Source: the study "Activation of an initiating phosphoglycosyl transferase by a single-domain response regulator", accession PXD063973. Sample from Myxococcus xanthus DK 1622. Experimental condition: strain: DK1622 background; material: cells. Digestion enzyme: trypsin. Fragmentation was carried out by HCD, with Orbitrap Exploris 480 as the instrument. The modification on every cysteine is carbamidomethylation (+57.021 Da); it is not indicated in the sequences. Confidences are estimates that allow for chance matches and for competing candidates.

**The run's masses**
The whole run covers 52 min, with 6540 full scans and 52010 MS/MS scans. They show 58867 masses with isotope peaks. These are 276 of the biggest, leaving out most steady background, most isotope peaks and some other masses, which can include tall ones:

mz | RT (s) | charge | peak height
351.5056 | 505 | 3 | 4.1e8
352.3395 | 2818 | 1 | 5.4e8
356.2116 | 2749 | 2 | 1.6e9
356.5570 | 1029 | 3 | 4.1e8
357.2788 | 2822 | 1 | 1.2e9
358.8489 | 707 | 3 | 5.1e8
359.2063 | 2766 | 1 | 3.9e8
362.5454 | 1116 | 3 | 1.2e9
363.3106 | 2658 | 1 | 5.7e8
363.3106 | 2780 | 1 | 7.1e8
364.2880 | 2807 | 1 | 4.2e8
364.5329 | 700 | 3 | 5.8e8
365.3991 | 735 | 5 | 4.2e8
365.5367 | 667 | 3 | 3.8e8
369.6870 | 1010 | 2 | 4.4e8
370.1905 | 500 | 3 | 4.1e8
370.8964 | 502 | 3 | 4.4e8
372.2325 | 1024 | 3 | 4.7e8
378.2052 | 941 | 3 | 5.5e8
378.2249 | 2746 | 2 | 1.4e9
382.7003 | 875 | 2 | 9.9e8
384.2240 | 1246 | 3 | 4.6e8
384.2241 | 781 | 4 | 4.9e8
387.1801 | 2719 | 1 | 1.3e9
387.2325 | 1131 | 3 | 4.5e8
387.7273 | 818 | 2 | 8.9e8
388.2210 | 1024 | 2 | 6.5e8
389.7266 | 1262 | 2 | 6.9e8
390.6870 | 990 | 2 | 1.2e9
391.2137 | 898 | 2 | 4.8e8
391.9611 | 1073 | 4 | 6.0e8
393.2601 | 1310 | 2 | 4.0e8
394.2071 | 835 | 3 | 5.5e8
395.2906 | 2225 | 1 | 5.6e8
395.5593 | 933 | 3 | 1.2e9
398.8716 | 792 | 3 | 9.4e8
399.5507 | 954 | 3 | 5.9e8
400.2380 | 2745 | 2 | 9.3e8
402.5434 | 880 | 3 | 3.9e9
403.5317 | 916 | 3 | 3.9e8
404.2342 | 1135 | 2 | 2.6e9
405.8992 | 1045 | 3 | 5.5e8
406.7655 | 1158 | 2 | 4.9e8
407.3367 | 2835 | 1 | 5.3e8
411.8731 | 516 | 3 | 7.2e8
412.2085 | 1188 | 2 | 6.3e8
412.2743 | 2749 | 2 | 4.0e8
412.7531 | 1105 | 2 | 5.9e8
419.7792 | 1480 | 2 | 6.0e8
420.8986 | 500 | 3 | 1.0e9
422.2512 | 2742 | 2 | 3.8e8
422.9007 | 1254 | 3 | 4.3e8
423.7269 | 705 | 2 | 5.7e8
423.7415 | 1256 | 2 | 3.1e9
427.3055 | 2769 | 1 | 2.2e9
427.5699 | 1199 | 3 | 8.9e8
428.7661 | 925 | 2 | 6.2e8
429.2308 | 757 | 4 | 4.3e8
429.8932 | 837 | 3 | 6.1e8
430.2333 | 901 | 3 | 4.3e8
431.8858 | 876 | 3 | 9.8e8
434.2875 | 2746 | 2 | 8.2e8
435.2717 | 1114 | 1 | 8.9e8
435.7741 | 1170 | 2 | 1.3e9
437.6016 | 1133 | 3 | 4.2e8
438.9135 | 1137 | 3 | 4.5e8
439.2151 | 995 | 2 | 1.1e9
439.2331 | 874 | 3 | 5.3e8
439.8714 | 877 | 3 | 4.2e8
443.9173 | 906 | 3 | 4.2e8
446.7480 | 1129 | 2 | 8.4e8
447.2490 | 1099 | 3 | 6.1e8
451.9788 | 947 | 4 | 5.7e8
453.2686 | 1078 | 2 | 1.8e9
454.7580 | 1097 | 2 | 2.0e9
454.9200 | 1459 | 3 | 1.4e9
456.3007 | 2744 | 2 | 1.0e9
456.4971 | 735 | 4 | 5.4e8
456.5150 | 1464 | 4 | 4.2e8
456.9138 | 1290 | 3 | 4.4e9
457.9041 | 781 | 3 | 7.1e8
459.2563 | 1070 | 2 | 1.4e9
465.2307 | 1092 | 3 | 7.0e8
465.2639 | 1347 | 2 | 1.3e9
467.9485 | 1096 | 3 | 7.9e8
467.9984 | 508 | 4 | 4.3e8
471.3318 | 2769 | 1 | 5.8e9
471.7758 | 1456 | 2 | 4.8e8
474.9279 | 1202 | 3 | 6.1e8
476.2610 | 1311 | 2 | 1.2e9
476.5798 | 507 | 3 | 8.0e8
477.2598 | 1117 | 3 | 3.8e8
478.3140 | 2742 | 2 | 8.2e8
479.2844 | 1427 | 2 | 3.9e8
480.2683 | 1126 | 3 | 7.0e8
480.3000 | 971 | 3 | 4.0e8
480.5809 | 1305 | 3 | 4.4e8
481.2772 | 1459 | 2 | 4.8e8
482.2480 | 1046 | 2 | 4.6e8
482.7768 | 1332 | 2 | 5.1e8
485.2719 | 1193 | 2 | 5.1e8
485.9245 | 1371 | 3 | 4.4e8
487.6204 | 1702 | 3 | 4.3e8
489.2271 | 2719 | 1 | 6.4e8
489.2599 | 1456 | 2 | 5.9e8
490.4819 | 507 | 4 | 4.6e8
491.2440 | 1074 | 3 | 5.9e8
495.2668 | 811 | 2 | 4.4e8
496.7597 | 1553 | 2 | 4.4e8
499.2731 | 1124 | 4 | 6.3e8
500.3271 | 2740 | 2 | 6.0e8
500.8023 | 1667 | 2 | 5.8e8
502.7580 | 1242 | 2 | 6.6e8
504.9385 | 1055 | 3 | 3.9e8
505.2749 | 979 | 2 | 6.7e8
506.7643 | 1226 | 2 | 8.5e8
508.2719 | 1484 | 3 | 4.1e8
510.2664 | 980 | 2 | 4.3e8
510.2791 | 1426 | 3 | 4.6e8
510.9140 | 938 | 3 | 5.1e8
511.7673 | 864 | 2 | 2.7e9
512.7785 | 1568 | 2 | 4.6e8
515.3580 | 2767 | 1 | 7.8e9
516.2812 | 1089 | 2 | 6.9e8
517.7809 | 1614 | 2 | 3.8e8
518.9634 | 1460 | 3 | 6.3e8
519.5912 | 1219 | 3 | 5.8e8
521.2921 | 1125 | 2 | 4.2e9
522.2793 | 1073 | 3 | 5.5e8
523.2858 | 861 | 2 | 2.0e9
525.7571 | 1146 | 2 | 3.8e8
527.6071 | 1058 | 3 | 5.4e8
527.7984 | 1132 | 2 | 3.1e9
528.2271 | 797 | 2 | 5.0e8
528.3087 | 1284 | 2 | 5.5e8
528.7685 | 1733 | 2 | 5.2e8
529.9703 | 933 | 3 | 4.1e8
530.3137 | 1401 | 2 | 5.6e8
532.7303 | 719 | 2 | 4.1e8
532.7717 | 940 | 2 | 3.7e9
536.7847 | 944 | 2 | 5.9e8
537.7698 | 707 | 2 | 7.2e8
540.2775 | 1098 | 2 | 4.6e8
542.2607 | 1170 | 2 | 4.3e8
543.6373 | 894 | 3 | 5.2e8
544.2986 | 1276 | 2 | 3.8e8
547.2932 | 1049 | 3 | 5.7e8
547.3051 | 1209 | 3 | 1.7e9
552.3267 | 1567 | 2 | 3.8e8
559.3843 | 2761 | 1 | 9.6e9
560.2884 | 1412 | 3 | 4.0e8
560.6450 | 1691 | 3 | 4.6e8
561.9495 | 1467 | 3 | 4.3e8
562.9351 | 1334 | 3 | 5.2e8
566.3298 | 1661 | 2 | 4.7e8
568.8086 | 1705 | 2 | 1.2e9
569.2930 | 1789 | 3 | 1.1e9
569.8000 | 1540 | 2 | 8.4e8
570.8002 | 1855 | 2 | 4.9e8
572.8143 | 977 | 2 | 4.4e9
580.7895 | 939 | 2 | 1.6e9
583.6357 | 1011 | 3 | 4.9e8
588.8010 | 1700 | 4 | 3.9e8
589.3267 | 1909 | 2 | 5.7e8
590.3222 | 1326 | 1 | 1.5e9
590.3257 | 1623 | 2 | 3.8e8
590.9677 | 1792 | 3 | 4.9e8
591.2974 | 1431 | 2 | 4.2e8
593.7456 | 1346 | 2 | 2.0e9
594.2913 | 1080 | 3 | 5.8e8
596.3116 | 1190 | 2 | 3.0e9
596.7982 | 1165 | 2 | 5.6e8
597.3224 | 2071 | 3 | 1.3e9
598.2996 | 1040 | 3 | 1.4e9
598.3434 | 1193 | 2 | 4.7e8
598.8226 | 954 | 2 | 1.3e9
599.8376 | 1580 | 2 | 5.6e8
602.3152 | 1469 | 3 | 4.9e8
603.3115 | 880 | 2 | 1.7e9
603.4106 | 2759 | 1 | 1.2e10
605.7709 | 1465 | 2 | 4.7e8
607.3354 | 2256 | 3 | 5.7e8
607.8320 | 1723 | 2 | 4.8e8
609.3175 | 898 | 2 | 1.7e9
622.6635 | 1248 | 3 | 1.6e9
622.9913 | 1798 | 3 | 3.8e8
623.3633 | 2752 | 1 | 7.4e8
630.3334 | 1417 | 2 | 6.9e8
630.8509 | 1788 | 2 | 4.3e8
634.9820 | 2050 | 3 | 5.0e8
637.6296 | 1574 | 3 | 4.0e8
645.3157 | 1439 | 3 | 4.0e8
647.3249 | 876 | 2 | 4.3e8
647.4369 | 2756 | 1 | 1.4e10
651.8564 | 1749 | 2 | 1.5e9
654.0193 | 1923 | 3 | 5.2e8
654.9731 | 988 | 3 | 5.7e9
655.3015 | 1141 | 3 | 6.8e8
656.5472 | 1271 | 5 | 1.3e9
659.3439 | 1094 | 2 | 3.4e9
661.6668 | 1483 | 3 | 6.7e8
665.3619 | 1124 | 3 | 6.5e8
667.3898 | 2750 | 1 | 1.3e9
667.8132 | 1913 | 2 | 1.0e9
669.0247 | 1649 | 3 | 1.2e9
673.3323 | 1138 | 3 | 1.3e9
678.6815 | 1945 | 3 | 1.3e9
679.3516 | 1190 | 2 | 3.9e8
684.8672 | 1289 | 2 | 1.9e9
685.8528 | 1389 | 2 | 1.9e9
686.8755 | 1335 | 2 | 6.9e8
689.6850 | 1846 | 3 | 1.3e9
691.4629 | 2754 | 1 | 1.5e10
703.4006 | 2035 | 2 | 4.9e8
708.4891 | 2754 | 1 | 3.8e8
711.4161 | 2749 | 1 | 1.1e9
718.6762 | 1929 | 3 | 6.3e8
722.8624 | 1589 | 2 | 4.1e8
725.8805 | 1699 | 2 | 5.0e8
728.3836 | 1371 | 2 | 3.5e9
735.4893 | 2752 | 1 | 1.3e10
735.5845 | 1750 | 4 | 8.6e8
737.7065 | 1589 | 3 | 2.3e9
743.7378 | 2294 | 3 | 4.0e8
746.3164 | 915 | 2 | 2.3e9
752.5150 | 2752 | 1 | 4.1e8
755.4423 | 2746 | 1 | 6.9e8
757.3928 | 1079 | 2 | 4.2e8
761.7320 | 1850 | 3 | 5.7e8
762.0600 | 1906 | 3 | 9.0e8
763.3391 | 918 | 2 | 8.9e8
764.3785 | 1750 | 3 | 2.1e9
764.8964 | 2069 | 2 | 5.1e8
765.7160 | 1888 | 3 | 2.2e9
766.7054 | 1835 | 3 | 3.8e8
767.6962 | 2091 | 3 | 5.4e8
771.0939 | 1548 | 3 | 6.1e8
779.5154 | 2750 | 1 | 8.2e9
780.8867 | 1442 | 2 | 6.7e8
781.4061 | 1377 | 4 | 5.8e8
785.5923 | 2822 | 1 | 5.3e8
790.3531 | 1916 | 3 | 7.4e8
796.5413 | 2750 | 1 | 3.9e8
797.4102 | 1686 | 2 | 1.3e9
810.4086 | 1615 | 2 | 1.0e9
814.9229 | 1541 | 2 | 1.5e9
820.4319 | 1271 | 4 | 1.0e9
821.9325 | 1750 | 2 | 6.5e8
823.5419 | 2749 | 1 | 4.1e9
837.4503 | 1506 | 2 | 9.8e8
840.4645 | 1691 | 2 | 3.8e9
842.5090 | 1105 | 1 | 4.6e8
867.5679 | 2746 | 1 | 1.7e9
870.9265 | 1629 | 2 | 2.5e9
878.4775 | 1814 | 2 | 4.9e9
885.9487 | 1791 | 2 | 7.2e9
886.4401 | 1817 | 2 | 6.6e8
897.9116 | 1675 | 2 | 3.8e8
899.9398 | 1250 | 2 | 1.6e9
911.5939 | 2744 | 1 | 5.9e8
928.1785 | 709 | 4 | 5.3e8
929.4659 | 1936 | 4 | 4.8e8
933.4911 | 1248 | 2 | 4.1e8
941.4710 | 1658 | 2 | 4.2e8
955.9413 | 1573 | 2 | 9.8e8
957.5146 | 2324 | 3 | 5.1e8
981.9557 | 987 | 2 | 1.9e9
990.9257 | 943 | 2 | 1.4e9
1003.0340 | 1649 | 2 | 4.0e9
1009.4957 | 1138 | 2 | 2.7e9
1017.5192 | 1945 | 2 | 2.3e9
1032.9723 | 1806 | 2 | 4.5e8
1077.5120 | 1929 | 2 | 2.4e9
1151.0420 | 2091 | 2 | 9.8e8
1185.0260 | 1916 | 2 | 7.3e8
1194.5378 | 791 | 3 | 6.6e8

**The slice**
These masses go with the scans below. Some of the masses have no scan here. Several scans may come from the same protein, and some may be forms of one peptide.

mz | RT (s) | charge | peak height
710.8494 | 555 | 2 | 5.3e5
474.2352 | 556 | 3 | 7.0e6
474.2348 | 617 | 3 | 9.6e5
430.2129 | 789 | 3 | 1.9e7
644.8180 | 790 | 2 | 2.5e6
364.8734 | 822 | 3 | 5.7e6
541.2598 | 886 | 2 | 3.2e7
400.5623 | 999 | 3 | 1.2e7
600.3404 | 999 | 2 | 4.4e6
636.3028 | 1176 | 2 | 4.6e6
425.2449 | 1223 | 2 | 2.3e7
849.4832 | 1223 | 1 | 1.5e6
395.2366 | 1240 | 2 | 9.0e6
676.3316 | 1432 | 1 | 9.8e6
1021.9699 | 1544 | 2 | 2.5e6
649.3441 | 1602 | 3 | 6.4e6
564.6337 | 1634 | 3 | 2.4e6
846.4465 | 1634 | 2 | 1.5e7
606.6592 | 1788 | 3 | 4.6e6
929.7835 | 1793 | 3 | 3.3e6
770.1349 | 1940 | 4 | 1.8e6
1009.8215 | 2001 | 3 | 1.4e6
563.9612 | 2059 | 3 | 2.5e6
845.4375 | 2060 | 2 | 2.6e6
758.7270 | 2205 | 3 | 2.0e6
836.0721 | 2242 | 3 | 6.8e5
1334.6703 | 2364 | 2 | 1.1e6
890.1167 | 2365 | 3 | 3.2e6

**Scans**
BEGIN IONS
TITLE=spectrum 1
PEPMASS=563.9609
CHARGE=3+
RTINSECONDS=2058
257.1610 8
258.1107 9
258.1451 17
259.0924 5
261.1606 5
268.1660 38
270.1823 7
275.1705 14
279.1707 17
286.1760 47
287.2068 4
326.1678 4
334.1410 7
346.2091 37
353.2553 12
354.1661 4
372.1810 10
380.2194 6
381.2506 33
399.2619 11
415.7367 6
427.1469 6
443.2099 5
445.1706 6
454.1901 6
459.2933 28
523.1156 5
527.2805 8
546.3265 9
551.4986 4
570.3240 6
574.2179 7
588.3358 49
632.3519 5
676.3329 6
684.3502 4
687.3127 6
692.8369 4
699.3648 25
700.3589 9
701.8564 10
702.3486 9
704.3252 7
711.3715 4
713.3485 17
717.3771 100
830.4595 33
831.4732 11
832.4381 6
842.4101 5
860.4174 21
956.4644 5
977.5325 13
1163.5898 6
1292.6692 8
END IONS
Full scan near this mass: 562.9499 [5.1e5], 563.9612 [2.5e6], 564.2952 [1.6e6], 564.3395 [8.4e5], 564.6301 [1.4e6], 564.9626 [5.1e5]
Best candidate: GVIQEGEFLEELAQK, 0.99
Source protein: General secretion pathway protein E, N-terminal domain protein (MXAN_4666, Q1D3E1)
Matched peaks:
* 275.1705 = y2
* 346.2091 = y3
* 459.2933 = y4
* 588.3358 = y5
* 717.3771 = y6
* 830.4595 = y7
* 415.7367 = y7++
* 977.5325 = y8
* 1163.5898 = y10
* 270.1823 = b3
* 527.2805 = b5
* 713.3485 = b7
* 860.4174 = b8
* 257.1610 = y2-H2O
* 258.1451 = y2-NH3
* 570.3240 = y5-H2O
* 699.3648 = y6-H2O
* 700.3589 = y6-NH3
* 701.8564 = y12-H2O++
* 702.3486 = y12-NH3++
* 842.4101 = b8-H2O
* 956.4644 = b9-NH3
* 258.1107 = QE internal
* 259.0924 = EE internal
* 261.1606 = FL internal
* 334.1410 = GEF internal

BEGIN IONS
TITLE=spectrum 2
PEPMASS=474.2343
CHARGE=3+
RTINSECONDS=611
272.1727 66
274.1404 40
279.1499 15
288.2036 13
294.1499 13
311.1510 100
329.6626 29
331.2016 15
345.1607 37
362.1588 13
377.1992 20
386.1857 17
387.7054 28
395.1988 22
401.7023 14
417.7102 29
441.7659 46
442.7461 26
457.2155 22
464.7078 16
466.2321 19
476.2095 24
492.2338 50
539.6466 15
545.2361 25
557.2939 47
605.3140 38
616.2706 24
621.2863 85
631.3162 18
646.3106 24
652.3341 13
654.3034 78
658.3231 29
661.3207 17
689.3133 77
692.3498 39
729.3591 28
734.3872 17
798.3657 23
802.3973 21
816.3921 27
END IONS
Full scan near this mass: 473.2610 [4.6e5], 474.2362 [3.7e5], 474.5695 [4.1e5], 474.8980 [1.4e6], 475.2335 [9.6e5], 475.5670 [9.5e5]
Best candidate: ISRGEDASLDTEK, 0.99
Source protein: General secretion pathway protein E, N-terminal domain protein (MXAN_4666, Q1D3E1)
Matched peaks:
* 377.1992 = y3
* 492.2338 = y4
* 605.3140 = y5
* 692.3498 = y6
* 654.3034 = y12++
* 658.3231 = b6
* 329.6626 = b6++
* 729.3591 = b7
* 816.3921 = b8
* 294.1499 = y5-H2O++
* 798.3657 = b8-H2O
Apparently also in the isolation window: SHHNVGGLPETM[+15.9949]K, charge 3, m/z 474.90; its peaks: b3 362.1588, y3 395.1988, b7 689.3133, b8 802.3973

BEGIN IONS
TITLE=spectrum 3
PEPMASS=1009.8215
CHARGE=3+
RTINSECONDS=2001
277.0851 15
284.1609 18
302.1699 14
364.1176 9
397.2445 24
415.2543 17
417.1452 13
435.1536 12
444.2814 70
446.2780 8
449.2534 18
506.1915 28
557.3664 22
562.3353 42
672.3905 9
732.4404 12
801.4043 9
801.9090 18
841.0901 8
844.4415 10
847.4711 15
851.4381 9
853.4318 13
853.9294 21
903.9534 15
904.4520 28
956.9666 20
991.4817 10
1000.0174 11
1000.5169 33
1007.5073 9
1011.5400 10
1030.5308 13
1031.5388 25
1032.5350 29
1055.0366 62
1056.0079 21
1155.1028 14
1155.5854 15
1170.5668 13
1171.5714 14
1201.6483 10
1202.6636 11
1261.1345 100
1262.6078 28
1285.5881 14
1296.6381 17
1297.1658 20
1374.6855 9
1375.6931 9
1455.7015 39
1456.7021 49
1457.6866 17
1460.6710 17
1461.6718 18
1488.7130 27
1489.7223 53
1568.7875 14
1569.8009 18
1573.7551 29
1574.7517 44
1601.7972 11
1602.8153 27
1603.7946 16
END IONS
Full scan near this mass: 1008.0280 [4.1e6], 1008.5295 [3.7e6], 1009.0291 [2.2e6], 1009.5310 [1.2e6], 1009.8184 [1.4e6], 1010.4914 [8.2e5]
Best candidate: M[+15.9949]ESAAPDSLPVPDASGDDLRAVEELAQAR picked at isotope +1, 0.90
Source protein: ATPase, AAA family (MXAN_6610, Q1CXZ5)
Matched peaks:
* 956.9666 = y18++
* 1055.0366 = y20++
* 1155.1028 = y22++
* 1261.1345 = y24++
* 1296.6381 = y25++
* 1375.6931 = y27++
* 277.0851 = b2
* 364.1176 = b3
* 435.1536 = b4
* 506.1915 = b5
* 417.1452 = b4-H2O
* 397.2445 = SLPV internal

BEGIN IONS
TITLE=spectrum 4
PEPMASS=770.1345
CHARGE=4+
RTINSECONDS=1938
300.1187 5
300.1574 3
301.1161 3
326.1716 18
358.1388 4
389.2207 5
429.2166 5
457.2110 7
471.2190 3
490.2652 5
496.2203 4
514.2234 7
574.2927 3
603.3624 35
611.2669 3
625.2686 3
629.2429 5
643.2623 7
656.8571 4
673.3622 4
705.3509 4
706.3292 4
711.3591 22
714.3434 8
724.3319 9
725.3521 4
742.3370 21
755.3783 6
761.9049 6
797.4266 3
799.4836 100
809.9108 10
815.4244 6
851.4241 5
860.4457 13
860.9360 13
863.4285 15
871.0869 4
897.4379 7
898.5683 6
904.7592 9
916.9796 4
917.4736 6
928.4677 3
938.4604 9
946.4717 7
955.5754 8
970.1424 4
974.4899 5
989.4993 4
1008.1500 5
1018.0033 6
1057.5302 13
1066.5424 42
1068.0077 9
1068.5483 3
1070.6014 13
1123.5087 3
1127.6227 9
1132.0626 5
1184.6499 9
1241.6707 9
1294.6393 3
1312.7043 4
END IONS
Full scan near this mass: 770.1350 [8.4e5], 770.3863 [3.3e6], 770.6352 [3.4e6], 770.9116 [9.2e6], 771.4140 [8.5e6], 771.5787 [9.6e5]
Best candidate: IQFTPDLMPSDITGTDILEEDRTTGRR, 0.90
Source protein: ATPase, AAA family (MXAN_6610, Q1CXZ5)
Matched peaks:
* 673.3622 = y11++
* 809.9108 = y14++
* 860.4457 = y15++
* 916.9796 = y16++
* 974.4899 = y17++
* 1018.0033 = y18++
* 1066.5424 = y19++
* 711.3591 = y19+++
* 1132.0626 = y20++
* 1294.6393 = y23++
* 863.4285 = y23+++
* 389.2207 = b3
* 490.2652 = b4
* 815.4244 = b7
* 946.4717 = b8
* 851.4241 = y15-H2O++
* 1057.5302 = y19-H2O++
* 797.4266 = b7-H2O
* 928.4677 = b8-H2O
* 300.1187 = PSD internal
* 326.1716 = PDL internal
* 429.2166 = LMPS internal
* 457.2110 = PDLM internal
* 917.4736 = y16++ M+1

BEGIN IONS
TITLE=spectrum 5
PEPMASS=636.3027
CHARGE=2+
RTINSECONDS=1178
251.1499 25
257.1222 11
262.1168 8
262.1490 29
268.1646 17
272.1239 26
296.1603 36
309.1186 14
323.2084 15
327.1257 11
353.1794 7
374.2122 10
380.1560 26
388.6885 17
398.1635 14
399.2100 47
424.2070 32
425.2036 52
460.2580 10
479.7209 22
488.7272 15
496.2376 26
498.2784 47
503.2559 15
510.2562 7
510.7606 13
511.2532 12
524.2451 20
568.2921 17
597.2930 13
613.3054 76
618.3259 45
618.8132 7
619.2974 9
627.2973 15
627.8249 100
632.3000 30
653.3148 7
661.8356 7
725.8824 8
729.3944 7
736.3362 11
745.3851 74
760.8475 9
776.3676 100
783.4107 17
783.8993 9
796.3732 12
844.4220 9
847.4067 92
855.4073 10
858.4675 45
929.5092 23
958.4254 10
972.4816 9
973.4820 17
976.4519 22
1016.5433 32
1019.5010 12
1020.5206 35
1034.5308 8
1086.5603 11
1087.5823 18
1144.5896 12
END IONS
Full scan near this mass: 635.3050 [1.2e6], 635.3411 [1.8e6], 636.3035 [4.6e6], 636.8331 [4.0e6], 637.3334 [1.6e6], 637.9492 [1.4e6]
Best candidate: [-17.0265]-QLAEAYDVHSR, 0.99
Source protein: Cytochrome c (MXAN_6078, Q1CZG0)
Matched peaks:
* 262.1490 = y2
* 399.2100 = y3
* 498.2784 = y4
* 613.3054 = y5
* 776.3676 = y6
* 388.6885 = y6++
* 847.4067 = y7
* 424.2070 = y7++
* 976.4519 = y8
* 488.7272 = y8++
* 524.2451 = y9++
* 296.1603 = b3
* 425.2036 = b4
* 496.2376 = b5
* 479.7209 = y8-H2O++
* 268.1646 = a3
* 627.2973 = precursor-H2O++
* 272.1239 = AEA internal
Apparently also in the isolation window: QGASAILEEAQR, charge 2, m/z 636.83; its peaks: b3 257.1222, y3 374.2122, y4 503.2559, y5 632.3000, y6 745.3851, y7 858.4675, y8 929.5092, y9 1016.5433, y11 1144.5896

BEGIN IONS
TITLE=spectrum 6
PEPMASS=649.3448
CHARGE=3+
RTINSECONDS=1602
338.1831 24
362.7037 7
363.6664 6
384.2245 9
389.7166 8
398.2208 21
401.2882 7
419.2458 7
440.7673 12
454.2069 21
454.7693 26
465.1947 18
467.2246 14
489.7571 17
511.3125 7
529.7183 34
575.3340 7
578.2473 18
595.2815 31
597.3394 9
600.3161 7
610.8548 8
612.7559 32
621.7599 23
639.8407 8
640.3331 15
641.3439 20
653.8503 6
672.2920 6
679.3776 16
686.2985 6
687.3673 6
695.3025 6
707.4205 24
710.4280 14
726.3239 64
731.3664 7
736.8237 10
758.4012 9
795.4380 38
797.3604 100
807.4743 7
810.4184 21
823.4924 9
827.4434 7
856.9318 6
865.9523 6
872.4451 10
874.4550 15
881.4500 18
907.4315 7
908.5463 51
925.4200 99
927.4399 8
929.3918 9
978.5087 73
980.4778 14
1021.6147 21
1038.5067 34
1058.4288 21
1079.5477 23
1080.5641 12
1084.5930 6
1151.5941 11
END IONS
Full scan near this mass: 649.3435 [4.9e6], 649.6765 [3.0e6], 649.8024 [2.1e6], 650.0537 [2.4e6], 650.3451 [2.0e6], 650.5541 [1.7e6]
Best candidate: TPPKTQAALLQAMQEYR, 0.99
Source protein: ATPase, AAA family (MXAN_6610, Q1CXZ5)
Matched peaks:
* 338.1831 = y2
* 467.2246 = y3
* 595.2815 = y4
* 726.3239 = y5
* 363.6664 = y5++
* 797.3604 = y6
* 925.4200 = y7
* 1038.5067 = y8
* 1151.5941 = y9
* 874.4550 = y15++
* 362.7037 = b7++
* 795.4380 = b8
* 398.2208 = b8++
* 454.7693 = b9++
* 1021.6147 = b10
* 511.3125 = b10++
* 575.3340 = b11++
* 610.8548 = b12++
* 454.2069 = y7-H2O++
* 865.9523 = y15-NH3++
* 384.2245 = QAAL internal
* 597.3394 = PKTQAA internal
Apparently also in the isolation window: RYGHNEGDEPSFTQPAMYDIIR, charge 4, m/z 649.80; its peaks: y3 401.2882, y5 679.3776, y6 810.4184, b8 929.3918, y8 978.5087, b9 1058.4288

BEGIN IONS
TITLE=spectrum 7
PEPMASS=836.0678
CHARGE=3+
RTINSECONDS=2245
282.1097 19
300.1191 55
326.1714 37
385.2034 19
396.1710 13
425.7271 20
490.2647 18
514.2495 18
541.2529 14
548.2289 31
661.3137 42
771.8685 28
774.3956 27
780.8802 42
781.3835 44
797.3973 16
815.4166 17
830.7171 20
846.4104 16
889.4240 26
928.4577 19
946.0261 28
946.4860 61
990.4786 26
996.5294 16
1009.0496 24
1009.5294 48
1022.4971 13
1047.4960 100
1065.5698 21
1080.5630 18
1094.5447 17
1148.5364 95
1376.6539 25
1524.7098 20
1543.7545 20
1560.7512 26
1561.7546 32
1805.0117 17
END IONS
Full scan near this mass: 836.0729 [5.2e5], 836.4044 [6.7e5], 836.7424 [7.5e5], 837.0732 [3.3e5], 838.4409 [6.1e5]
Against scan 4, this peptide measures about 571.33 Da lighter. Recurring here: that scan's b4 and b7. Shifted by that mass, divided by the ion's charge: that scan's y19++ to 780.8802 (y14++ here).
Best candidate: IQFTPDLMPSDITGTDILEEDR, 0.90
Source protein: ATPase, AAA family (MXAN_6610, Q1CXZ5)
Matched peaks:
* 548.2289 = y4
* 661.3137 = y5
* 774.3956 = y6
* 889.4240 = y7
* 990.4786 = y8
* 1047.4960 = y9
* 1148.5364 = y10
* 1376.6539 = y12
* 1560.7512 = y14
* 780.8802 = y14++
* 490.2647 = b4
* 815.4166 = b7
* 771.8685 = y14-H2O++
* 928.4577 = b8-H2O
* 282.1097 = PSD-H2O internal
* 300.1191 = PSD internal
* 326.1714 = PDL internal
* 514.2495 = PSDIT internal
* 781.3835 = y14++ M+1
* 1561.7546 = y14 M+1

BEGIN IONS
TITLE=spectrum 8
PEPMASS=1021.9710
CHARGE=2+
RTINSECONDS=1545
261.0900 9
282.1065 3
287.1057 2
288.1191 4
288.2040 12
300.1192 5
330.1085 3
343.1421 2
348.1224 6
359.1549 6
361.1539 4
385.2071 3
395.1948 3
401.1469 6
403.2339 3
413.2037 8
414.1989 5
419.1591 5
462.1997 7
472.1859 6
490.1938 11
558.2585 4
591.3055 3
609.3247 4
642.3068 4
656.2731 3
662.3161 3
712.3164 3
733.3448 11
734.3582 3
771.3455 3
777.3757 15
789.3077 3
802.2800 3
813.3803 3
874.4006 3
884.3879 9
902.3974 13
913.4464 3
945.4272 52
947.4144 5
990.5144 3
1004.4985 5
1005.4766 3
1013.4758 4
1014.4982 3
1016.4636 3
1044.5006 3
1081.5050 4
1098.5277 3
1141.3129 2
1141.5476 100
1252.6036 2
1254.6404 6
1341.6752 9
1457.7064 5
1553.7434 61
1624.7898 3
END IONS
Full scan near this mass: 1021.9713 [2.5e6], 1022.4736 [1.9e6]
Best candidate: MESAAPDSLPVPDASGDDLR, 0.99
Source protein: ATPase, AAA family (MXAN_6610, Q1CXZ5)
Matched peaks:
* 288.2040 = y2
* 403.2339 = y3
* 662.3161 = y6
* 733.3448 = y7
* 945.4272 = y9
* 1044.5006 = y10
* 1141.5476 = y11
* 1254.6404 = y12
* 1341.6752 = y13
* 1553.7434 = y15
* 777.3757 = y15++
* 1624.7898 = y16
* 261.0900 = b2
* 348.1224 = b3
* 419.1591 = b4
* 490.1938 = b5
* 789.3077 = b8
* 902.3974 = b9
* 1098.5277 = b11
* 558.2585 = y5-NH3
* 330.1085 = b3-H2O
* 401.1469 = b4-H2O
* 472.1859 = b5-H2O
* 884.3879 = b9-H2O
* 462.1997 = a5
* 874.4006 = a9
* 1013.4758 = precursor-NH3++
* 282.1065 = PDS-H2O internal
* 288.1191 = ESA internal
* 300.1192 = PDS internal
* 359.1549 = ESAA internal
* 413.2037 = PDSL internal
* 609.3247 = PDSLPV internal

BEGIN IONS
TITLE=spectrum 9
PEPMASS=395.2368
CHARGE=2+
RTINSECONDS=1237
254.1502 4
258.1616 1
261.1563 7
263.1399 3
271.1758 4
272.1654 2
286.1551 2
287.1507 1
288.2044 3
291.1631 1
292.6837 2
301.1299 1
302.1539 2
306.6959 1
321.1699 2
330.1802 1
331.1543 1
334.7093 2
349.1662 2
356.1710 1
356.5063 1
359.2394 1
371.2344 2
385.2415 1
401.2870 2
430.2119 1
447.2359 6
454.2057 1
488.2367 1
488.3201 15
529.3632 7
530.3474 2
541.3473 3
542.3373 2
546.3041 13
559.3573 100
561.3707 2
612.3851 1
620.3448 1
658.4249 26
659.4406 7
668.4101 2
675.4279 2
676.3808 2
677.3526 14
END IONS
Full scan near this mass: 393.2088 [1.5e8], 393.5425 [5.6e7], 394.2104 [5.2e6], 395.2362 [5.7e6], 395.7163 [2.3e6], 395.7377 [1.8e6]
Best candidate: MVASLIR, 0.99
Source protein: General secretion pathway protein E, N-terminal domain protein (MXAN_4666, Q1D3E1)
Matched peaks:
* 288.2044 = y2
* 401.2870 = y3
* 488.3201 = y4
* 559.3573 = y5
* 658.4249 = y6
* 302.1539 = b3
* 271.1758 = y2-NH3
* 541.3473 = y5-H2O

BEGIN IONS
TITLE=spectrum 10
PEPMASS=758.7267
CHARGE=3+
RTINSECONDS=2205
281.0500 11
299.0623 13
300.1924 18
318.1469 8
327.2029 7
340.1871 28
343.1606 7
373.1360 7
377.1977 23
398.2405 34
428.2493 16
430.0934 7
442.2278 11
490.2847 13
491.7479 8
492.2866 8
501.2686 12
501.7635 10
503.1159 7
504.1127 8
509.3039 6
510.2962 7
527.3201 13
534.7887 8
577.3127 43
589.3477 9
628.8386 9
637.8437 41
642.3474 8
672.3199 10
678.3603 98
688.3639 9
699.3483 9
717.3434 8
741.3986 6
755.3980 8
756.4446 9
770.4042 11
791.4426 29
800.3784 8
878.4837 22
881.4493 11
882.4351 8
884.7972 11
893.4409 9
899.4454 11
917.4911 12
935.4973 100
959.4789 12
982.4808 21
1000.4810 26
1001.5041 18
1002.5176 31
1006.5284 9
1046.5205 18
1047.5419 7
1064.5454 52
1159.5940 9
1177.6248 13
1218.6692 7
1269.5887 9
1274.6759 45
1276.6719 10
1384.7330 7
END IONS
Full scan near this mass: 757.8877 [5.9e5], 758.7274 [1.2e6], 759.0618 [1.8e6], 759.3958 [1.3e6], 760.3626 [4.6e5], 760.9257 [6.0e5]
Best candidate: not identified

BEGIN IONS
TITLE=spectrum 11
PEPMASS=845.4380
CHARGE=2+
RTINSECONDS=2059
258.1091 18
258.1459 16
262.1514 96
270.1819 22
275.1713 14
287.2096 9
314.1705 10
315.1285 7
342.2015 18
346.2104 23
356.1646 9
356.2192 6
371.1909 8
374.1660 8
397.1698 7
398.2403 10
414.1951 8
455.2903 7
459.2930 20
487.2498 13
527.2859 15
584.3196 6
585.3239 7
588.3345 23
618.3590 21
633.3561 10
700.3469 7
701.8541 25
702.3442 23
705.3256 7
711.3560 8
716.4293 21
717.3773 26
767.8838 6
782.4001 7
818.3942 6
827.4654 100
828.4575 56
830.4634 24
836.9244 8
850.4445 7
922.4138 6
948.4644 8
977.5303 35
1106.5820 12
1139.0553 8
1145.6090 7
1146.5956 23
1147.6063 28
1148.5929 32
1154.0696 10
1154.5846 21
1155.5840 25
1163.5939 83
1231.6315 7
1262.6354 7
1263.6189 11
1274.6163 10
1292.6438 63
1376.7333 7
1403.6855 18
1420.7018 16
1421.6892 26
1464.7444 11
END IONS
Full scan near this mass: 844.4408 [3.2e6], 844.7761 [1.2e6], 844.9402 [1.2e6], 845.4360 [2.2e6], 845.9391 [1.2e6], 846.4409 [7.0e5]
Same neutral mass as scan 1, at another charge and at about the same time. Recurring here: scan 1's y2, y3, y4, y5, y6, y7, y8 and y10.
Best candidate: GVIQEGEFLEELAQK, 0.99
Source protein: General secretion pathway protein E, N-terminal domain protein (MXAN_4666, Q1D3E1)
Matched peaks:
* 275.1713 = y2
* 346.2104 = y3
* 459.2930 = y4
* 588.3345 = y5
* 717.3773 = y6
* 830.4634 = y7
* 977.5303 = y8
* 1106.5820 = y9
* 1163.5939 = y10
* 1292.6438 = y11
* 1420.7018 = y12
* 270.1819 = b3
* 398.2403 = b4
* 527.2859 = b5
* 258.1459 = y2-NH3
* 700.3469 = y6-NH3
* 1274.6163 = y11-H2O
* 1403.6855 = y12-NH3
* 701.8541 = y12-H2O++
* 702.3442 = y12-NH3++
* 836.9244 = precursor-NH3++
* 258.1091 = QE internal
* 314.1705 = ELA internal
* 315.1285 = QEG internal
* 371.1909 = IQE internal

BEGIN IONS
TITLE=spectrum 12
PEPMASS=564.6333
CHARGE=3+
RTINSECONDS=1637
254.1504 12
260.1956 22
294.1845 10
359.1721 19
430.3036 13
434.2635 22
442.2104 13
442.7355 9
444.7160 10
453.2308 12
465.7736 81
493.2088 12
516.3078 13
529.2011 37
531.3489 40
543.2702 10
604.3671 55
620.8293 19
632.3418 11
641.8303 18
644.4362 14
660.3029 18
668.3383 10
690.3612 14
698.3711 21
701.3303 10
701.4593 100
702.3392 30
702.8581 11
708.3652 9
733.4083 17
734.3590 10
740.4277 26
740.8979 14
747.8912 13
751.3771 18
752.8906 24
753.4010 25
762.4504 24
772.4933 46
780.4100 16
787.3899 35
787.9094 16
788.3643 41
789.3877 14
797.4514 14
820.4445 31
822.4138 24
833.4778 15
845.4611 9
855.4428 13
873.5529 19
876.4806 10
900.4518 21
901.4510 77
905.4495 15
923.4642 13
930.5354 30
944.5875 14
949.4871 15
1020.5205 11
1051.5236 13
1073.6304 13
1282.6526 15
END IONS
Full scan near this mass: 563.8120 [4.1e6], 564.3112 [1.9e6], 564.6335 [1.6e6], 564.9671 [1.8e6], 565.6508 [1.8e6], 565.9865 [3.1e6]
Best candidate: VLPNFTAESEGITSVK, 0.90
Source protein: ATPase, AAA family (MXAN_6610, Q1CXZ5)
Matched peaks:
* 434.2635 = y4
* 604.3671 = y6
* 733.4083 = y7
* 820.4445 = y8
* 949.4871 = y9
* 1020.5205 = y10
* 787.9094 = y15-H2O++

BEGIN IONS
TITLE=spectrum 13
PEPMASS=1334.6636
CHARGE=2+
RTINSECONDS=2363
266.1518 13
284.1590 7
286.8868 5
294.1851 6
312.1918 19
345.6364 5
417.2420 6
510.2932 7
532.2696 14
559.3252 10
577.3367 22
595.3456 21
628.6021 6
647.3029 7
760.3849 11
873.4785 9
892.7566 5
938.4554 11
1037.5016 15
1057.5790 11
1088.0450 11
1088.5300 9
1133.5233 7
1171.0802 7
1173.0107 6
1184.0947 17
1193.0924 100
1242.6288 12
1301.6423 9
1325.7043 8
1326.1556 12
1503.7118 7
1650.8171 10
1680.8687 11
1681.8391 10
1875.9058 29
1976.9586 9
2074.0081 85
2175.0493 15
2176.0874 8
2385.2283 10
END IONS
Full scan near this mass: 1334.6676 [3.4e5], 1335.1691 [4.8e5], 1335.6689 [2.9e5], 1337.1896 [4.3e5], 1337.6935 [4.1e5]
Best candidate: PSVPLTPTPQFSDEDLAILDDIER, 0.90
Source protein: General secretion pathway protein E, N-terminal domain protein (MXAN_4666, Q1D3E1)
Matched peaks:
* 417.2420 = y3
* 532.2696 = y4
* 647.3029 = y5
* 760.3849 = y6
* 873.4785 = y7
* 1057.5790 = y9
* 1301.6423 = y11
* 1503.7118 = y13
* 1650.8171 = y14
* 1875.9058 = y16
* 938.4554 = y16++
* 1976.9586 = y17
* 2074.0081 = y18
* 1037.5016 = y18++
* 2175.0493 = y19
* 1088.0450 = y19++
* 2385.2283 = y21
* 1193.0924 = y21++
* 1242.6288 = y22++
* 284.1590 = b3
* 595.3456 = b6
* 1184.0947 = y21-H2O++
* 266.1518 = b3-H2O
* 577.3367 = b6-H2O
* 1326.1556 = precursor-NH3++
* 312.1918 = PLT internal
* 510.2932 = PLTPT internal

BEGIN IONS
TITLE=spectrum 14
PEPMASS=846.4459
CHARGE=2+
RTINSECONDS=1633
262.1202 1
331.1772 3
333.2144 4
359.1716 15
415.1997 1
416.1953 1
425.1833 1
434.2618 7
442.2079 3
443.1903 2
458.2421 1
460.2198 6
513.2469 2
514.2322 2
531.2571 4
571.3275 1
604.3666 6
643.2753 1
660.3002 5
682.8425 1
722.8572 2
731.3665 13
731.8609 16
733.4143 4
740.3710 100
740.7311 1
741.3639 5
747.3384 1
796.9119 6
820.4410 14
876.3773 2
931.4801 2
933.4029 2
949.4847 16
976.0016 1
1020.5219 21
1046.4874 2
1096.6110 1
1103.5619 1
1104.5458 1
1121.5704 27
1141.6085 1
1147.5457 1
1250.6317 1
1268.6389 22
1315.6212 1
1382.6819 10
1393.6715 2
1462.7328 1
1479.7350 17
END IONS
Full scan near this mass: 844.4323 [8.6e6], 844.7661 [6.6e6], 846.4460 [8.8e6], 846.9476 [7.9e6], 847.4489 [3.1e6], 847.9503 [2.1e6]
Same neutral mass as scan 12, in a different charge state and at about the same time. Recurring here: that scan's y4, y6, y7, y8, y9 and y10.
Best candidate: VLPNFTAESEGITSVK, 0.99
Source protein: ATPase, AAA family (MXAN_6610, Q1CXZ5)
Matched peaks:
* 333.2144 = y3
* 434.2618 = y4
* 604.3666 = y6
* 733.4143 = y7
* 820.4410 = y8
* 949.4847 = y9
* 1020.5219 = y10
* 1121.5704 = y11
* 1268.6389 = y12
* 1382.6819 = y13
* 1479.7350 = y14
* 740.3710 = y14++
* 796.9119 = y15++
* 571.3275 = b5
* 931.4801 = y9-H2O
* 1103.5619 = y11-H2O
* 1104.5458 = y11-NH3
* 1250.6317 = y12-H2O
* 682.8425 = y13-H2O++
* 731.3665 = y14-H2O++
* 731.8609 = y14-NH3++
* 262.1202 = NF internal
* 359.1716 = PNF internal
* 460.2198 = PNFT internal
* 531.2571 = PNFTA internal
* 660.3002 = PNFTAE internal

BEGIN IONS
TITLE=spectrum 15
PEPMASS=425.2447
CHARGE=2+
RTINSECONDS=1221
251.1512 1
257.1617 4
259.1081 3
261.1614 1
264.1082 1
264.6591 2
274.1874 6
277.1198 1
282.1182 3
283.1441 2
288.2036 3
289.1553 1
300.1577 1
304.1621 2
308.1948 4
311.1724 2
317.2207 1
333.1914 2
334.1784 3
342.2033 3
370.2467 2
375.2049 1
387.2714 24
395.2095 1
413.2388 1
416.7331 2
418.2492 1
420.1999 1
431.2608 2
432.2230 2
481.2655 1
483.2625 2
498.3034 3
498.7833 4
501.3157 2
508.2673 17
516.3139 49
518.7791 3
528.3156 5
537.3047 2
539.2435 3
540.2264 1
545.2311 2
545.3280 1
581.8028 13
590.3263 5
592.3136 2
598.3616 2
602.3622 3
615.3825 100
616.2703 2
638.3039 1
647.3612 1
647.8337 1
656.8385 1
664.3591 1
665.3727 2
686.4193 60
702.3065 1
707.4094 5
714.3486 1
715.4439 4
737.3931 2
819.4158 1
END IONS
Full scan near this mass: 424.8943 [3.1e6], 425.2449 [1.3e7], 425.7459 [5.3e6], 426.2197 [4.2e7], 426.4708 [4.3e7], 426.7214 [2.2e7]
Best candidate: YAVELVR, 0.98
Source protein: ATPase, AAA family (MXAN_6610, Q1CXZ5)
Matched peaks:
* 274.1874 = y2
* 387.2714 = y3
* 516.3139 = y4
* 615.3825 = y5
* 308.1948 = y5++
* 686.4193 = y6
* 334.1784 = b3
* 257.1617 = y2-NH3
* 370.2467 = y3-NH3
* 498.3034 = y4-H2O
* 598.3616 = y5-NH3
* 416.7331 = precursor-NH3++
* 300.1577 = AVE internal
* 342.2033 = VEL internal
* 413.2388 = AVEL internal
Apparently also in the isolation window: EFLEFADGKHPNVAK, charge 4, m/z 426.22; its peaks: b2 277.1198, y3 317.2207, y4 431.2608, y5 528.3156, y6 665.3727

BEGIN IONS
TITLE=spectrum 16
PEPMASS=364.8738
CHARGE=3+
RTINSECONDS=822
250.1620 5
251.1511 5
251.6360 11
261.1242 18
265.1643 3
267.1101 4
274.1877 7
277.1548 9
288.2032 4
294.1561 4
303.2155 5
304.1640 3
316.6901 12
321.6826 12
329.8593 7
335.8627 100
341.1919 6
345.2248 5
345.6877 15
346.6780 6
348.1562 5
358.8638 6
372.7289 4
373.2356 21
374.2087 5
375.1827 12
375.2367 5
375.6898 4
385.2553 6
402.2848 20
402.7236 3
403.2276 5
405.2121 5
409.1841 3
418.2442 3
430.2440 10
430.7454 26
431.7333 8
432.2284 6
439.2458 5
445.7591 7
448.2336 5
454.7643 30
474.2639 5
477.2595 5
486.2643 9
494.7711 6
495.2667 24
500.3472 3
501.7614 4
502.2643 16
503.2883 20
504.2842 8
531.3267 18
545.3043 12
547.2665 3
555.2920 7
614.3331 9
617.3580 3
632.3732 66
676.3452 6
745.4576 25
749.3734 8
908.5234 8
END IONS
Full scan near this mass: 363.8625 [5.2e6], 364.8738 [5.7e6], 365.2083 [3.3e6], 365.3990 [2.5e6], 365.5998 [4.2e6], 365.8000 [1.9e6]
Best candidate: SPYLTEVRK, 0.99
Source protein: Cytochrome c (MXAN_6078, Q1CZG0)
Matched peaks:
* 303.2155 = y2
* 402.2848 = y3
* 531.3267 = y4
* 632.3732 = y5
* 316.6901 = y5++
* 745.4576 = y6
* 373.2356 = y6++
* 908.5234 = y7
* 454.7643 = y7++
* 503.2883 = y8++
* 335.8627 = y8+++
* 348.1562 = b3
* 385.2553 = y3-NH3
* 445.7591 = y7-H2O++
* 374.2087 = PYL internal
Apparently also in the isolation window: NKPHVNIGTIGHVDHGK, charge 5, m/z 365.40; its peaks: y3 341.1919, b4 477.2595, y5 555.2920, y7 749.3734

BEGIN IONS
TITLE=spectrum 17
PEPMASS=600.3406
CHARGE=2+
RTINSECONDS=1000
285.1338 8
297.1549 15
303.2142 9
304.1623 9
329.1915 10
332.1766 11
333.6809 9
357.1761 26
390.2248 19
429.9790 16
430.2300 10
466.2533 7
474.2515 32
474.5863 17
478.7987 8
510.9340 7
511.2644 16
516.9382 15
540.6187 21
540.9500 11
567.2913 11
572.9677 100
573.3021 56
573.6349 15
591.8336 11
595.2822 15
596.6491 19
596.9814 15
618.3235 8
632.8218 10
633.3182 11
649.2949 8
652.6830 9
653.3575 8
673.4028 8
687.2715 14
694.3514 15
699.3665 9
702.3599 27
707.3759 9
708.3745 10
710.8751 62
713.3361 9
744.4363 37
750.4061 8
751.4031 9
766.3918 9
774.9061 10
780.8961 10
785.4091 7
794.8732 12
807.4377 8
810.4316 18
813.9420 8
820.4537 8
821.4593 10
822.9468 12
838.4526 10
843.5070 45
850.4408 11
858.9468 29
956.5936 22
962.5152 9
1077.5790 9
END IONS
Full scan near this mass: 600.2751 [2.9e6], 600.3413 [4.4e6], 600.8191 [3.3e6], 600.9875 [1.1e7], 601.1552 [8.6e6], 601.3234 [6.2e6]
Best candidate: NEIVAQIEKR, 0.99
Source protein: ATPase, AAA family (MXAN_6610, Q1CXZ5)
Matched peaks:
* 303.2142 = y2
* 673.4028 = y5
* 744.4363 = y6
* 843.5070 = y7
* 956.5936 = y8
* 478.7987 = y8++
* 357.1761 = b3
* 751.4031 = b7-NH3
* 591.8336 = precursor-NH3++

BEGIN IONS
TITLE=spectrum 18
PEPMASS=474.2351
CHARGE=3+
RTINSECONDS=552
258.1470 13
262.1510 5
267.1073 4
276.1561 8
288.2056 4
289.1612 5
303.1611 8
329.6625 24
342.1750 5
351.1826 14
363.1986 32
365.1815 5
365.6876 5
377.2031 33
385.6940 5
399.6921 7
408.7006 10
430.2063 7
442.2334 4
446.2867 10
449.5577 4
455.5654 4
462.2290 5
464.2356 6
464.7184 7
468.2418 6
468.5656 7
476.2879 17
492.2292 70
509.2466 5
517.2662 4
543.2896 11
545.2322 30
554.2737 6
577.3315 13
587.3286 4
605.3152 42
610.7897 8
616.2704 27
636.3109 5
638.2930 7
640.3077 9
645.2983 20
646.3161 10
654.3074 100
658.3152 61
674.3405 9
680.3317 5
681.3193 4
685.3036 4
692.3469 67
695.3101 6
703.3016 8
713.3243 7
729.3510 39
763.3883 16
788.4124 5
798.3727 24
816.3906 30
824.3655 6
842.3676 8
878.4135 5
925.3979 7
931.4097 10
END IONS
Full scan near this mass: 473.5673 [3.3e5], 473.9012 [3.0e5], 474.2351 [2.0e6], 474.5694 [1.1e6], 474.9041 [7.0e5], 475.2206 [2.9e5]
The same precursor as scan 2. The peaks in common include that scan's b6++, b7, b8, y3, y4, y5, y6 and y12++.
Best candidate: ISRGEDASLDTEK, 0.99
Source protein: General secretion pathway protein E, N-terminal domain protein (MXAN_4666, Q1D3E1)
Matched peaks:
* 276.1561 = y2
* 377.2031 = y3
* 492.2292 = y4
* 605.3152 = y5
* 303.1611 = y5++
* 692.3469 = y6
* 763.3883 = y7
* 878.4135 = y8
* 610.7897 = y11++
* 654.3074 = y12++
* 543.2896 = b5
* 658.3152 = b6
* 329.6625 = b6++
* 729.3510 = b7
* 365.1815 = b7++
* 816.3906 = b8
* 408.7006 = b8++
* 258.1470 = y2-H2O
* 674.3405 = y6-H2O
* 645.2983 = y12-H2O++
* 640.3077 = b6-H2O
* 798.3727 = b8-H2O
* 399.6921 = b8-H2O++
* 468.5656 = precursor-NH3+++
* 430.2063 = SRGE internal

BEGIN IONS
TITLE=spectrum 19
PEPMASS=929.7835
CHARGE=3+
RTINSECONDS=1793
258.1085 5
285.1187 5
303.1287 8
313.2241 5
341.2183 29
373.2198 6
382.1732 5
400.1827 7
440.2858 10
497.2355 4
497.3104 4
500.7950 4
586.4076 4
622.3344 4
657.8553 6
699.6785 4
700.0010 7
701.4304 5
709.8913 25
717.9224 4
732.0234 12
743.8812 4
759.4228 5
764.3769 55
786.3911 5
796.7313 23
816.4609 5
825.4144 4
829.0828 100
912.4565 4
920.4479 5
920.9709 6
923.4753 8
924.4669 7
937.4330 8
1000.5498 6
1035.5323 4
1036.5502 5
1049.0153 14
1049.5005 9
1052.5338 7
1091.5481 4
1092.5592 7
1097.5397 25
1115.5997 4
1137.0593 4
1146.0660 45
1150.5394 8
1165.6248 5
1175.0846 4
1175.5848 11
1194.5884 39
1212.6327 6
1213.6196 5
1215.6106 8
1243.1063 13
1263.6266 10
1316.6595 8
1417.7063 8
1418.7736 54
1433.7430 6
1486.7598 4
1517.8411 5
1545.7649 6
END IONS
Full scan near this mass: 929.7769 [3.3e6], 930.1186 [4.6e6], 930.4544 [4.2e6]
Best candidate: GSASPPPPPPEATDGDAGADALDDLLGRK, 0.90
Source protein: General secretion pathway protein E, N-terminal domain protein (MXAN_4666, Q1D3E1)
Matched peaks:
* 586.4076 = y5
* 701.4304 = y6
* 816.4609 = y7
* 500.7950 = y9++
* 1115.5997 = y10
* 622.3344 = y12++
* 657.8553 = y13++
* 1486.7598 = y15
* 743.8812 = y15++
* 1049.0153 = y21++
* 1097.5397 = y22++
* 1146.0660 = y23++
* 1194.5884 = y24++
* 1243.1063 = y25++
* 303.1287 = b4
* 400.1827 = b5
* 497.2355 = b6
* 1137.0593 = y23-H2O++
* 285.1187 = b4-H2O
* 382.1732 = b5-H2O
* 258.1085 = ADA internal
Apparently also in the isolation window: NLLVPGVEGGVTVHIPTR, charge 2, m/z 929.54; its peaks: b3 341.2183, y3 373.2198, b4 440.2858, y14 1418.7736, y15 1517.8411

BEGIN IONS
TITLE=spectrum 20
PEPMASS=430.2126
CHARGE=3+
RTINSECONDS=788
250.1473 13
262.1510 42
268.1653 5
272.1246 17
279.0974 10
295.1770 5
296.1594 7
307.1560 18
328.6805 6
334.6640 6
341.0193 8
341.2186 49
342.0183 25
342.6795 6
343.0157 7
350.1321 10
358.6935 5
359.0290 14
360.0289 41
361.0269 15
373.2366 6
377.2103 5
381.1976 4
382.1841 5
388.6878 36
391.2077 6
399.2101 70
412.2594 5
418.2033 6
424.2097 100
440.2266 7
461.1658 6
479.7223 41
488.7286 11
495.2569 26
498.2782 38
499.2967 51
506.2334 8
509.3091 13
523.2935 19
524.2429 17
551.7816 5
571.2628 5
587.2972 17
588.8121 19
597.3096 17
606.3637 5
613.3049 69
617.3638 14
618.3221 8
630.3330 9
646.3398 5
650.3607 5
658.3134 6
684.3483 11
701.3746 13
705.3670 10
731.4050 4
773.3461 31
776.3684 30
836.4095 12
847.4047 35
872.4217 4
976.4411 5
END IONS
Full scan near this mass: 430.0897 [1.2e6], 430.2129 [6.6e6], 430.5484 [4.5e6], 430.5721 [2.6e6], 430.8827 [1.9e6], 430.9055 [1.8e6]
Compared with scan 5, this peptide measures about 17.03 Da heavier. Recurring here: that scan's y5, y6, y6++, y7, y7++, y8, y8++ and y9++.
Best candidate: QLAEAYDVHSR, 0.99
Source protein: Cytochrome c (MXAN_6078, Q1CZG0)
Matched peaks:
* 262.1510 = y2
* 399.2101 = y3
* 498.2782 = y4
* 613.3049 = y5
* 307.1560 = y5++
* 776.3684 = y6
* 388.6878 = y6++
* 847.4047 = y7
* 424.2097 = y7++
* 976.4411 = y8
* 488.7286 = y8++
* 524.2429 = y9++
* 381.1976 = y3-H2O
* 382.1841 = y3-NH3
* 479.7223 = y8-H2O++
* 295.1770 = b3-H2O
* 296.1594 = b3-NH3
* 495.2569 = b5-H2O
* 658.3134 = b6-H2O
* 773.3461 = b7-H2O
* 872.4217 = b8-H2O
* 272.1246 = AEA internal
* 279.0974 = YD internal
* 350.1321 = AYD internal
Apparently also in the isolation window: LMGREPPPAPPK, charge 3, m/z 430.57; its peaks: y3 341.2186, y5 509.3091, b5 587.2972, y6 606.3637, b6 684.3483

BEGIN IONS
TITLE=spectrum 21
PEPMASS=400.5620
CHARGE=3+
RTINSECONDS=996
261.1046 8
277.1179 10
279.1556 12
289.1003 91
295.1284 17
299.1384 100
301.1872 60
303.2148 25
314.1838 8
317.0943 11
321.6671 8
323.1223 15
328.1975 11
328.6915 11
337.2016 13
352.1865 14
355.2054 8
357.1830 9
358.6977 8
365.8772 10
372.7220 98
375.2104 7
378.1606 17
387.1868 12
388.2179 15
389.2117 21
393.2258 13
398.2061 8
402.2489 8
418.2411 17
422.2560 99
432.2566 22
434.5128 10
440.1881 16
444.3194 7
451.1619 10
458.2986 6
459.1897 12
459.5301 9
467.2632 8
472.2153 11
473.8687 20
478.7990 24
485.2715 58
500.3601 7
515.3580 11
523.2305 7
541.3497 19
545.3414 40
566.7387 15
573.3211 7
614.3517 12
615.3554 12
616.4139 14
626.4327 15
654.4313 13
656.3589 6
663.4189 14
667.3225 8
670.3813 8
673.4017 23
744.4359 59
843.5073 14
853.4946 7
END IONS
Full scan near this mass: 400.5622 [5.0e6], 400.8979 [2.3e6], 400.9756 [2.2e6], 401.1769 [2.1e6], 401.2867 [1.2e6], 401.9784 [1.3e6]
The same neutral mass as scan 17, in a different charge state and at about the same time. Shared peaks include that scan's y2, y5, y6, y7 and y8++.
Best candidate: NEIVAQIEKR, 0.99
Source protein: ATPase, AAA family (MXAN_6610, Q1CXZ5)
Matched peaks:
* 303.2148 = y2
* 432.2566 = y3
* 545.3414 = y4
* 673.4017 = y5
* 337.2016 = y5++
* 744.4359 = y6
* 372.7220 = y6++
* 843.5073 = y7
* 422.2560 = y7++
* 478.7990 = y8++
* 328.1975 = y5-H2O++
* 328.6915 = y5-NH3++

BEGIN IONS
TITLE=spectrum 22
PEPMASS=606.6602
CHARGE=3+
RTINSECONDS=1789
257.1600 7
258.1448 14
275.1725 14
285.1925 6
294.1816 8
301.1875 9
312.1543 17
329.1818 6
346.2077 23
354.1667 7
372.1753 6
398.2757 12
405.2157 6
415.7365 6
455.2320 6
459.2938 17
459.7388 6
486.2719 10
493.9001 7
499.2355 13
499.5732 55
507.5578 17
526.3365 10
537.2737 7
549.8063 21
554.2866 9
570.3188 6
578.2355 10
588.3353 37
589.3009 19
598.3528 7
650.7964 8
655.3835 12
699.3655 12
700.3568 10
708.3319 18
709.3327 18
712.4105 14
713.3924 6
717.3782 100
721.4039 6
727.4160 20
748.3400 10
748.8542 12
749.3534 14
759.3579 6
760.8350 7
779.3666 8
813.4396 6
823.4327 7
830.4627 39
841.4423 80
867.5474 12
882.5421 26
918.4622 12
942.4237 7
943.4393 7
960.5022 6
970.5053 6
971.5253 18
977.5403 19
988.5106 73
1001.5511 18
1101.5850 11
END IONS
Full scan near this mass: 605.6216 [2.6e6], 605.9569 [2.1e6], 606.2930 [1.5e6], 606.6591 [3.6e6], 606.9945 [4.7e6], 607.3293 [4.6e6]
Relative to scan 11, the neutral mass is about 128.10 Da heavier. The peaks in common include scan 11's y2, y3, y4, y5, y6, y7 and y8. Moved by the same mass: that scan's b3 to 398.2757 (b4 here), b4 to 526.3365 (b5 here), b5 to 655.3835 (b6 here).
Best candidate: KGVIQEGEFLEELAQK, 0.99
Source protein: General secretion pathway protein E, N-terminal domain protein (MXAN_4666, Q1D3E1)
Matched peaks:
* 275.1725 = y2
* 346.2077 = y3
* 459.2938 = y4
* 588.3353 = y5
* 717.3782 = y6
* 830.4627 = y7
* 415.7365 = y7++
* 977.5403 = y8
* 285.1925 = b3
* 398.2757 = b4
* 526.3365 = b5
* 655.3835 = b6
* 712.4105 = b7
* 841.4423 = b8
* 988.5106 = b9
* 1101.5850 = b10
* 257.1600 = y2-H2O
* 258.1448 = y2-NH3
* 329.1818 = y3-NH3
* 570.3188 = y5-H2O
* 699.3655 = y6-H2O
* 700.3568 = y6-NH3
* 813.4396 = y7-NH3
* 960.5022 = y8-NH3
* 823.4327 = b8-H2O
* 970.5053 = b9-H2O
* 354.1667 = LEE-H2O internal
* 372.1753 = LEE internal

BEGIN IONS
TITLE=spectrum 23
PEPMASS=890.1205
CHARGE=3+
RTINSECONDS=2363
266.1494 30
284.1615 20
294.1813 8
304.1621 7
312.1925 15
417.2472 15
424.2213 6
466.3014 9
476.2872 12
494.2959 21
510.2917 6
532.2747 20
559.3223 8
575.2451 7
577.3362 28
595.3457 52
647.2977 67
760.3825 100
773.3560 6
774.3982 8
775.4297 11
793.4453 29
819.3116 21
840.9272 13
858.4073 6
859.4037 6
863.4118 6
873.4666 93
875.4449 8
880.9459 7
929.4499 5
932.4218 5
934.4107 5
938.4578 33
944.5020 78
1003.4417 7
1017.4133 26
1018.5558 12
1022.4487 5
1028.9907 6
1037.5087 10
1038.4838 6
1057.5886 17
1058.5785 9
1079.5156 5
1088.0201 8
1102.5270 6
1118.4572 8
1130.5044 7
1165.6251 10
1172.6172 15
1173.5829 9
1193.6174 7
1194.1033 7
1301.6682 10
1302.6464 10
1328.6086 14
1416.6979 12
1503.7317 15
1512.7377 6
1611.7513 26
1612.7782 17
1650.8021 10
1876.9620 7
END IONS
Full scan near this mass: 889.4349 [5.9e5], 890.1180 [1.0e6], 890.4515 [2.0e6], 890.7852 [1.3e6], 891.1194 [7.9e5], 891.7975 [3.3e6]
Same neutral mass as scan 13, in a different charge state and at about the same time. The peaks in common include scan 13's y6, y7, y9, y11, y13, y14, y16++ and y18++.
Best candidate: PSVPLTPTPQFSDEDLAILDDIER, 0.99
Source protein: General secretion pathway protein E, N-terminal domain protein (MXAN_4666, Q1D3E1)
Matched peaks:
* 304.1621 = y2
* 417.2472 = y3
* 532.2747 = y4
* 647.2977 = y5
* 760.3825 = y6
* 873.4666 = y7
* 944.5020 = y8
* 1057.5886 = y9
* 1172.6172 = y10
* 1301.6682 = y11
* 1416.6979 = y12
* 1503.7317 = y13
* 1650.8021 = y14
* 938.4578 = y16++
* 1037.5087 = y18++
* 1088.0201 = y19++
* 284.1615 = b3
* 494.2959 = b5
* 595.3457 = b6
* 793.4453 = b8
* 1018.5558 = b10
* 1165.6251 = b11
* 1611.7513 = b15
* 929.4499 = y16-H2O++
* 1028.9907 = y18-NH3++
* 1079.5156 = y19-NH3++
* 266.1494 = b3-H2O
* 476.2872 = b5-H2O
* 577.3362 = b6-H2O
* 775.4297 = b8-H2O
* 466.3014 = a5
* 294.1813 = PLT-H2O internal
* 312.1925 = PLT internal
* 424.2213 = PTPQ internal
* 510.2917 = PLTPT internal
* 575.2451 = PQFSD internal

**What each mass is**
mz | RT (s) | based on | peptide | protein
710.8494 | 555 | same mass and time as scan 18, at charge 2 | ISRGEDASLDTEK | General secretion pathway protein E, N-terminal domain protein (Q1D3E1)
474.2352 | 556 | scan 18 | ISRGEDASLDTEK | General secretion pathway protein E, N-terminal domain protein (Q1D3E1)
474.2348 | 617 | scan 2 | ISRGEDASLDTEK | General secretion pathway protein E, N-terminal domain protein (Q1D3E1)
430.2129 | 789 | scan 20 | QLAEAYDVHSR | Cytochrome c (Q1CZG0)
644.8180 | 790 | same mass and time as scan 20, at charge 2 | QLAEAYDVHSR | Cytochrome c (Q1CZG0)
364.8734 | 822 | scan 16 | SPYLTEVRK | Cytochrome c (Q1CZG0)
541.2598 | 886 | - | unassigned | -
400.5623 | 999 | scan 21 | NEIVAQIEKR | ATPase, AAA family (Q1CXZ5)
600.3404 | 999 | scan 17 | NEIVAQIEKR | ATPase, AAA family (Q1CXZ5)
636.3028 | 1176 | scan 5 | [-17.0265]-QLAEAYDVHSR | Cytochrome c (Q1CZG0)
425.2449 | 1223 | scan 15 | YAVELVR | ATPase, AAA family (Q1CXZ5)
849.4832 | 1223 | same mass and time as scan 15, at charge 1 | YAVELVR | ATPase, AAA family (Q1CXZ5)
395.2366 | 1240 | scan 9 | MVASLIR | General secretion pathway protein E, N-terminal domain protein (Q1D3E1)
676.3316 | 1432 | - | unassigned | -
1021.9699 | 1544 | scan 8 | MESAAPDSLPVPDASGDDLR | ATPase, AAA family (Q1CXZ5)
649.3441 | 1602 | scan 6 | TPPKTQAALLQAMQEYR | ATPase, AAA family (Q1CXZ5)
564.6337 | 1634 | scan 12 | VLPNFTAESEGITSVK | ATPase, AAA family (Q1CXZ5)
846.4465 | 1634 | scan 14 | VLPNFTAESEGITSVK | ATPase, AAA family (Q1CXZ5)
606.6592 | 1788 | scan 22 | KGVIQEGEFLEELAQK | General secretion pathway protein E, N-terminal domain protein (Q1D3E1)
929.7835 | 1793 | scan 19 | GSASPPPPPPEATDGDAGADALDDLLGRK | General secretion pathway protein E, N-terminal domain protein (Q1D3E1)
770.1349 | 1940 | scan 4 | IQFTPDLMPSDITGTDILEEDRTTGRR | ATPase, AAA family (Q1CXZ5)
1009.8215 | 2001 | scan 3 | M[+15.9949]ESAAPDSLPVPDASGDDLRAVEELAQAR picked at isotope +1 | ATPase, AAA family (Q1CXZ5)
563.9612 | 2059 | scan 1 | GVIQEGEFLEELAQK | General secretion pathway protein E, N-terminal domain protein (Q1D3E1)
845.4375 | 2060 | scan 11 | GVIQEGEFLEELAQK | General secretion pathway protein E, N-terminal domain protein (Q1D3E1)
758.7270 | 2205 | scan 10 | unassigned | -
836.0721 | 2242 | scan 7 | IQFTPDLMPSDITGTDILEEDR | ATPase, AAA family (Q1CXZ5)
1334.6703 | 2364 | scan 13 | PSVPLTPTPQFSDEDLAILDDIER | General secretion pathway protein E, N-terminal domain protein (Q1D3E1)
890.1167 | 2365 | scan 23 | PSVPLTPTPQFSDEDLAILDDIER | General secretion pathway protein E, N-terminal domain protein (Q1D3E1)

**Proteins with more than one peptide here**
- Scans 1, 2, 9, 11, 13, 18, 19, 22 and 23: 6 peptides of General secretion pathway protein E, N-terminal domain protein (MXAN_4666, Q1D3E1). These scans cover residues 202-230, 270-306, 312-318 and 323-338 of its 338 residues.
- Scans 3, 4, 6, 7, 8, 12, 14, 15, 17 and 21: 8 peptides of ATPase, AAA family (MXAN_6610, Q1CXZ5). These scans cover residues 1-39, 88-114, 136-152, 248-254 and 316-331 of its 342 residues.
- Scans 5, 16 and 20: 2 peptides of Cytochrome c (MXAN_6078, Q1CZG0). These scans cover residues 99-107 and 202-212 of its 220 residues.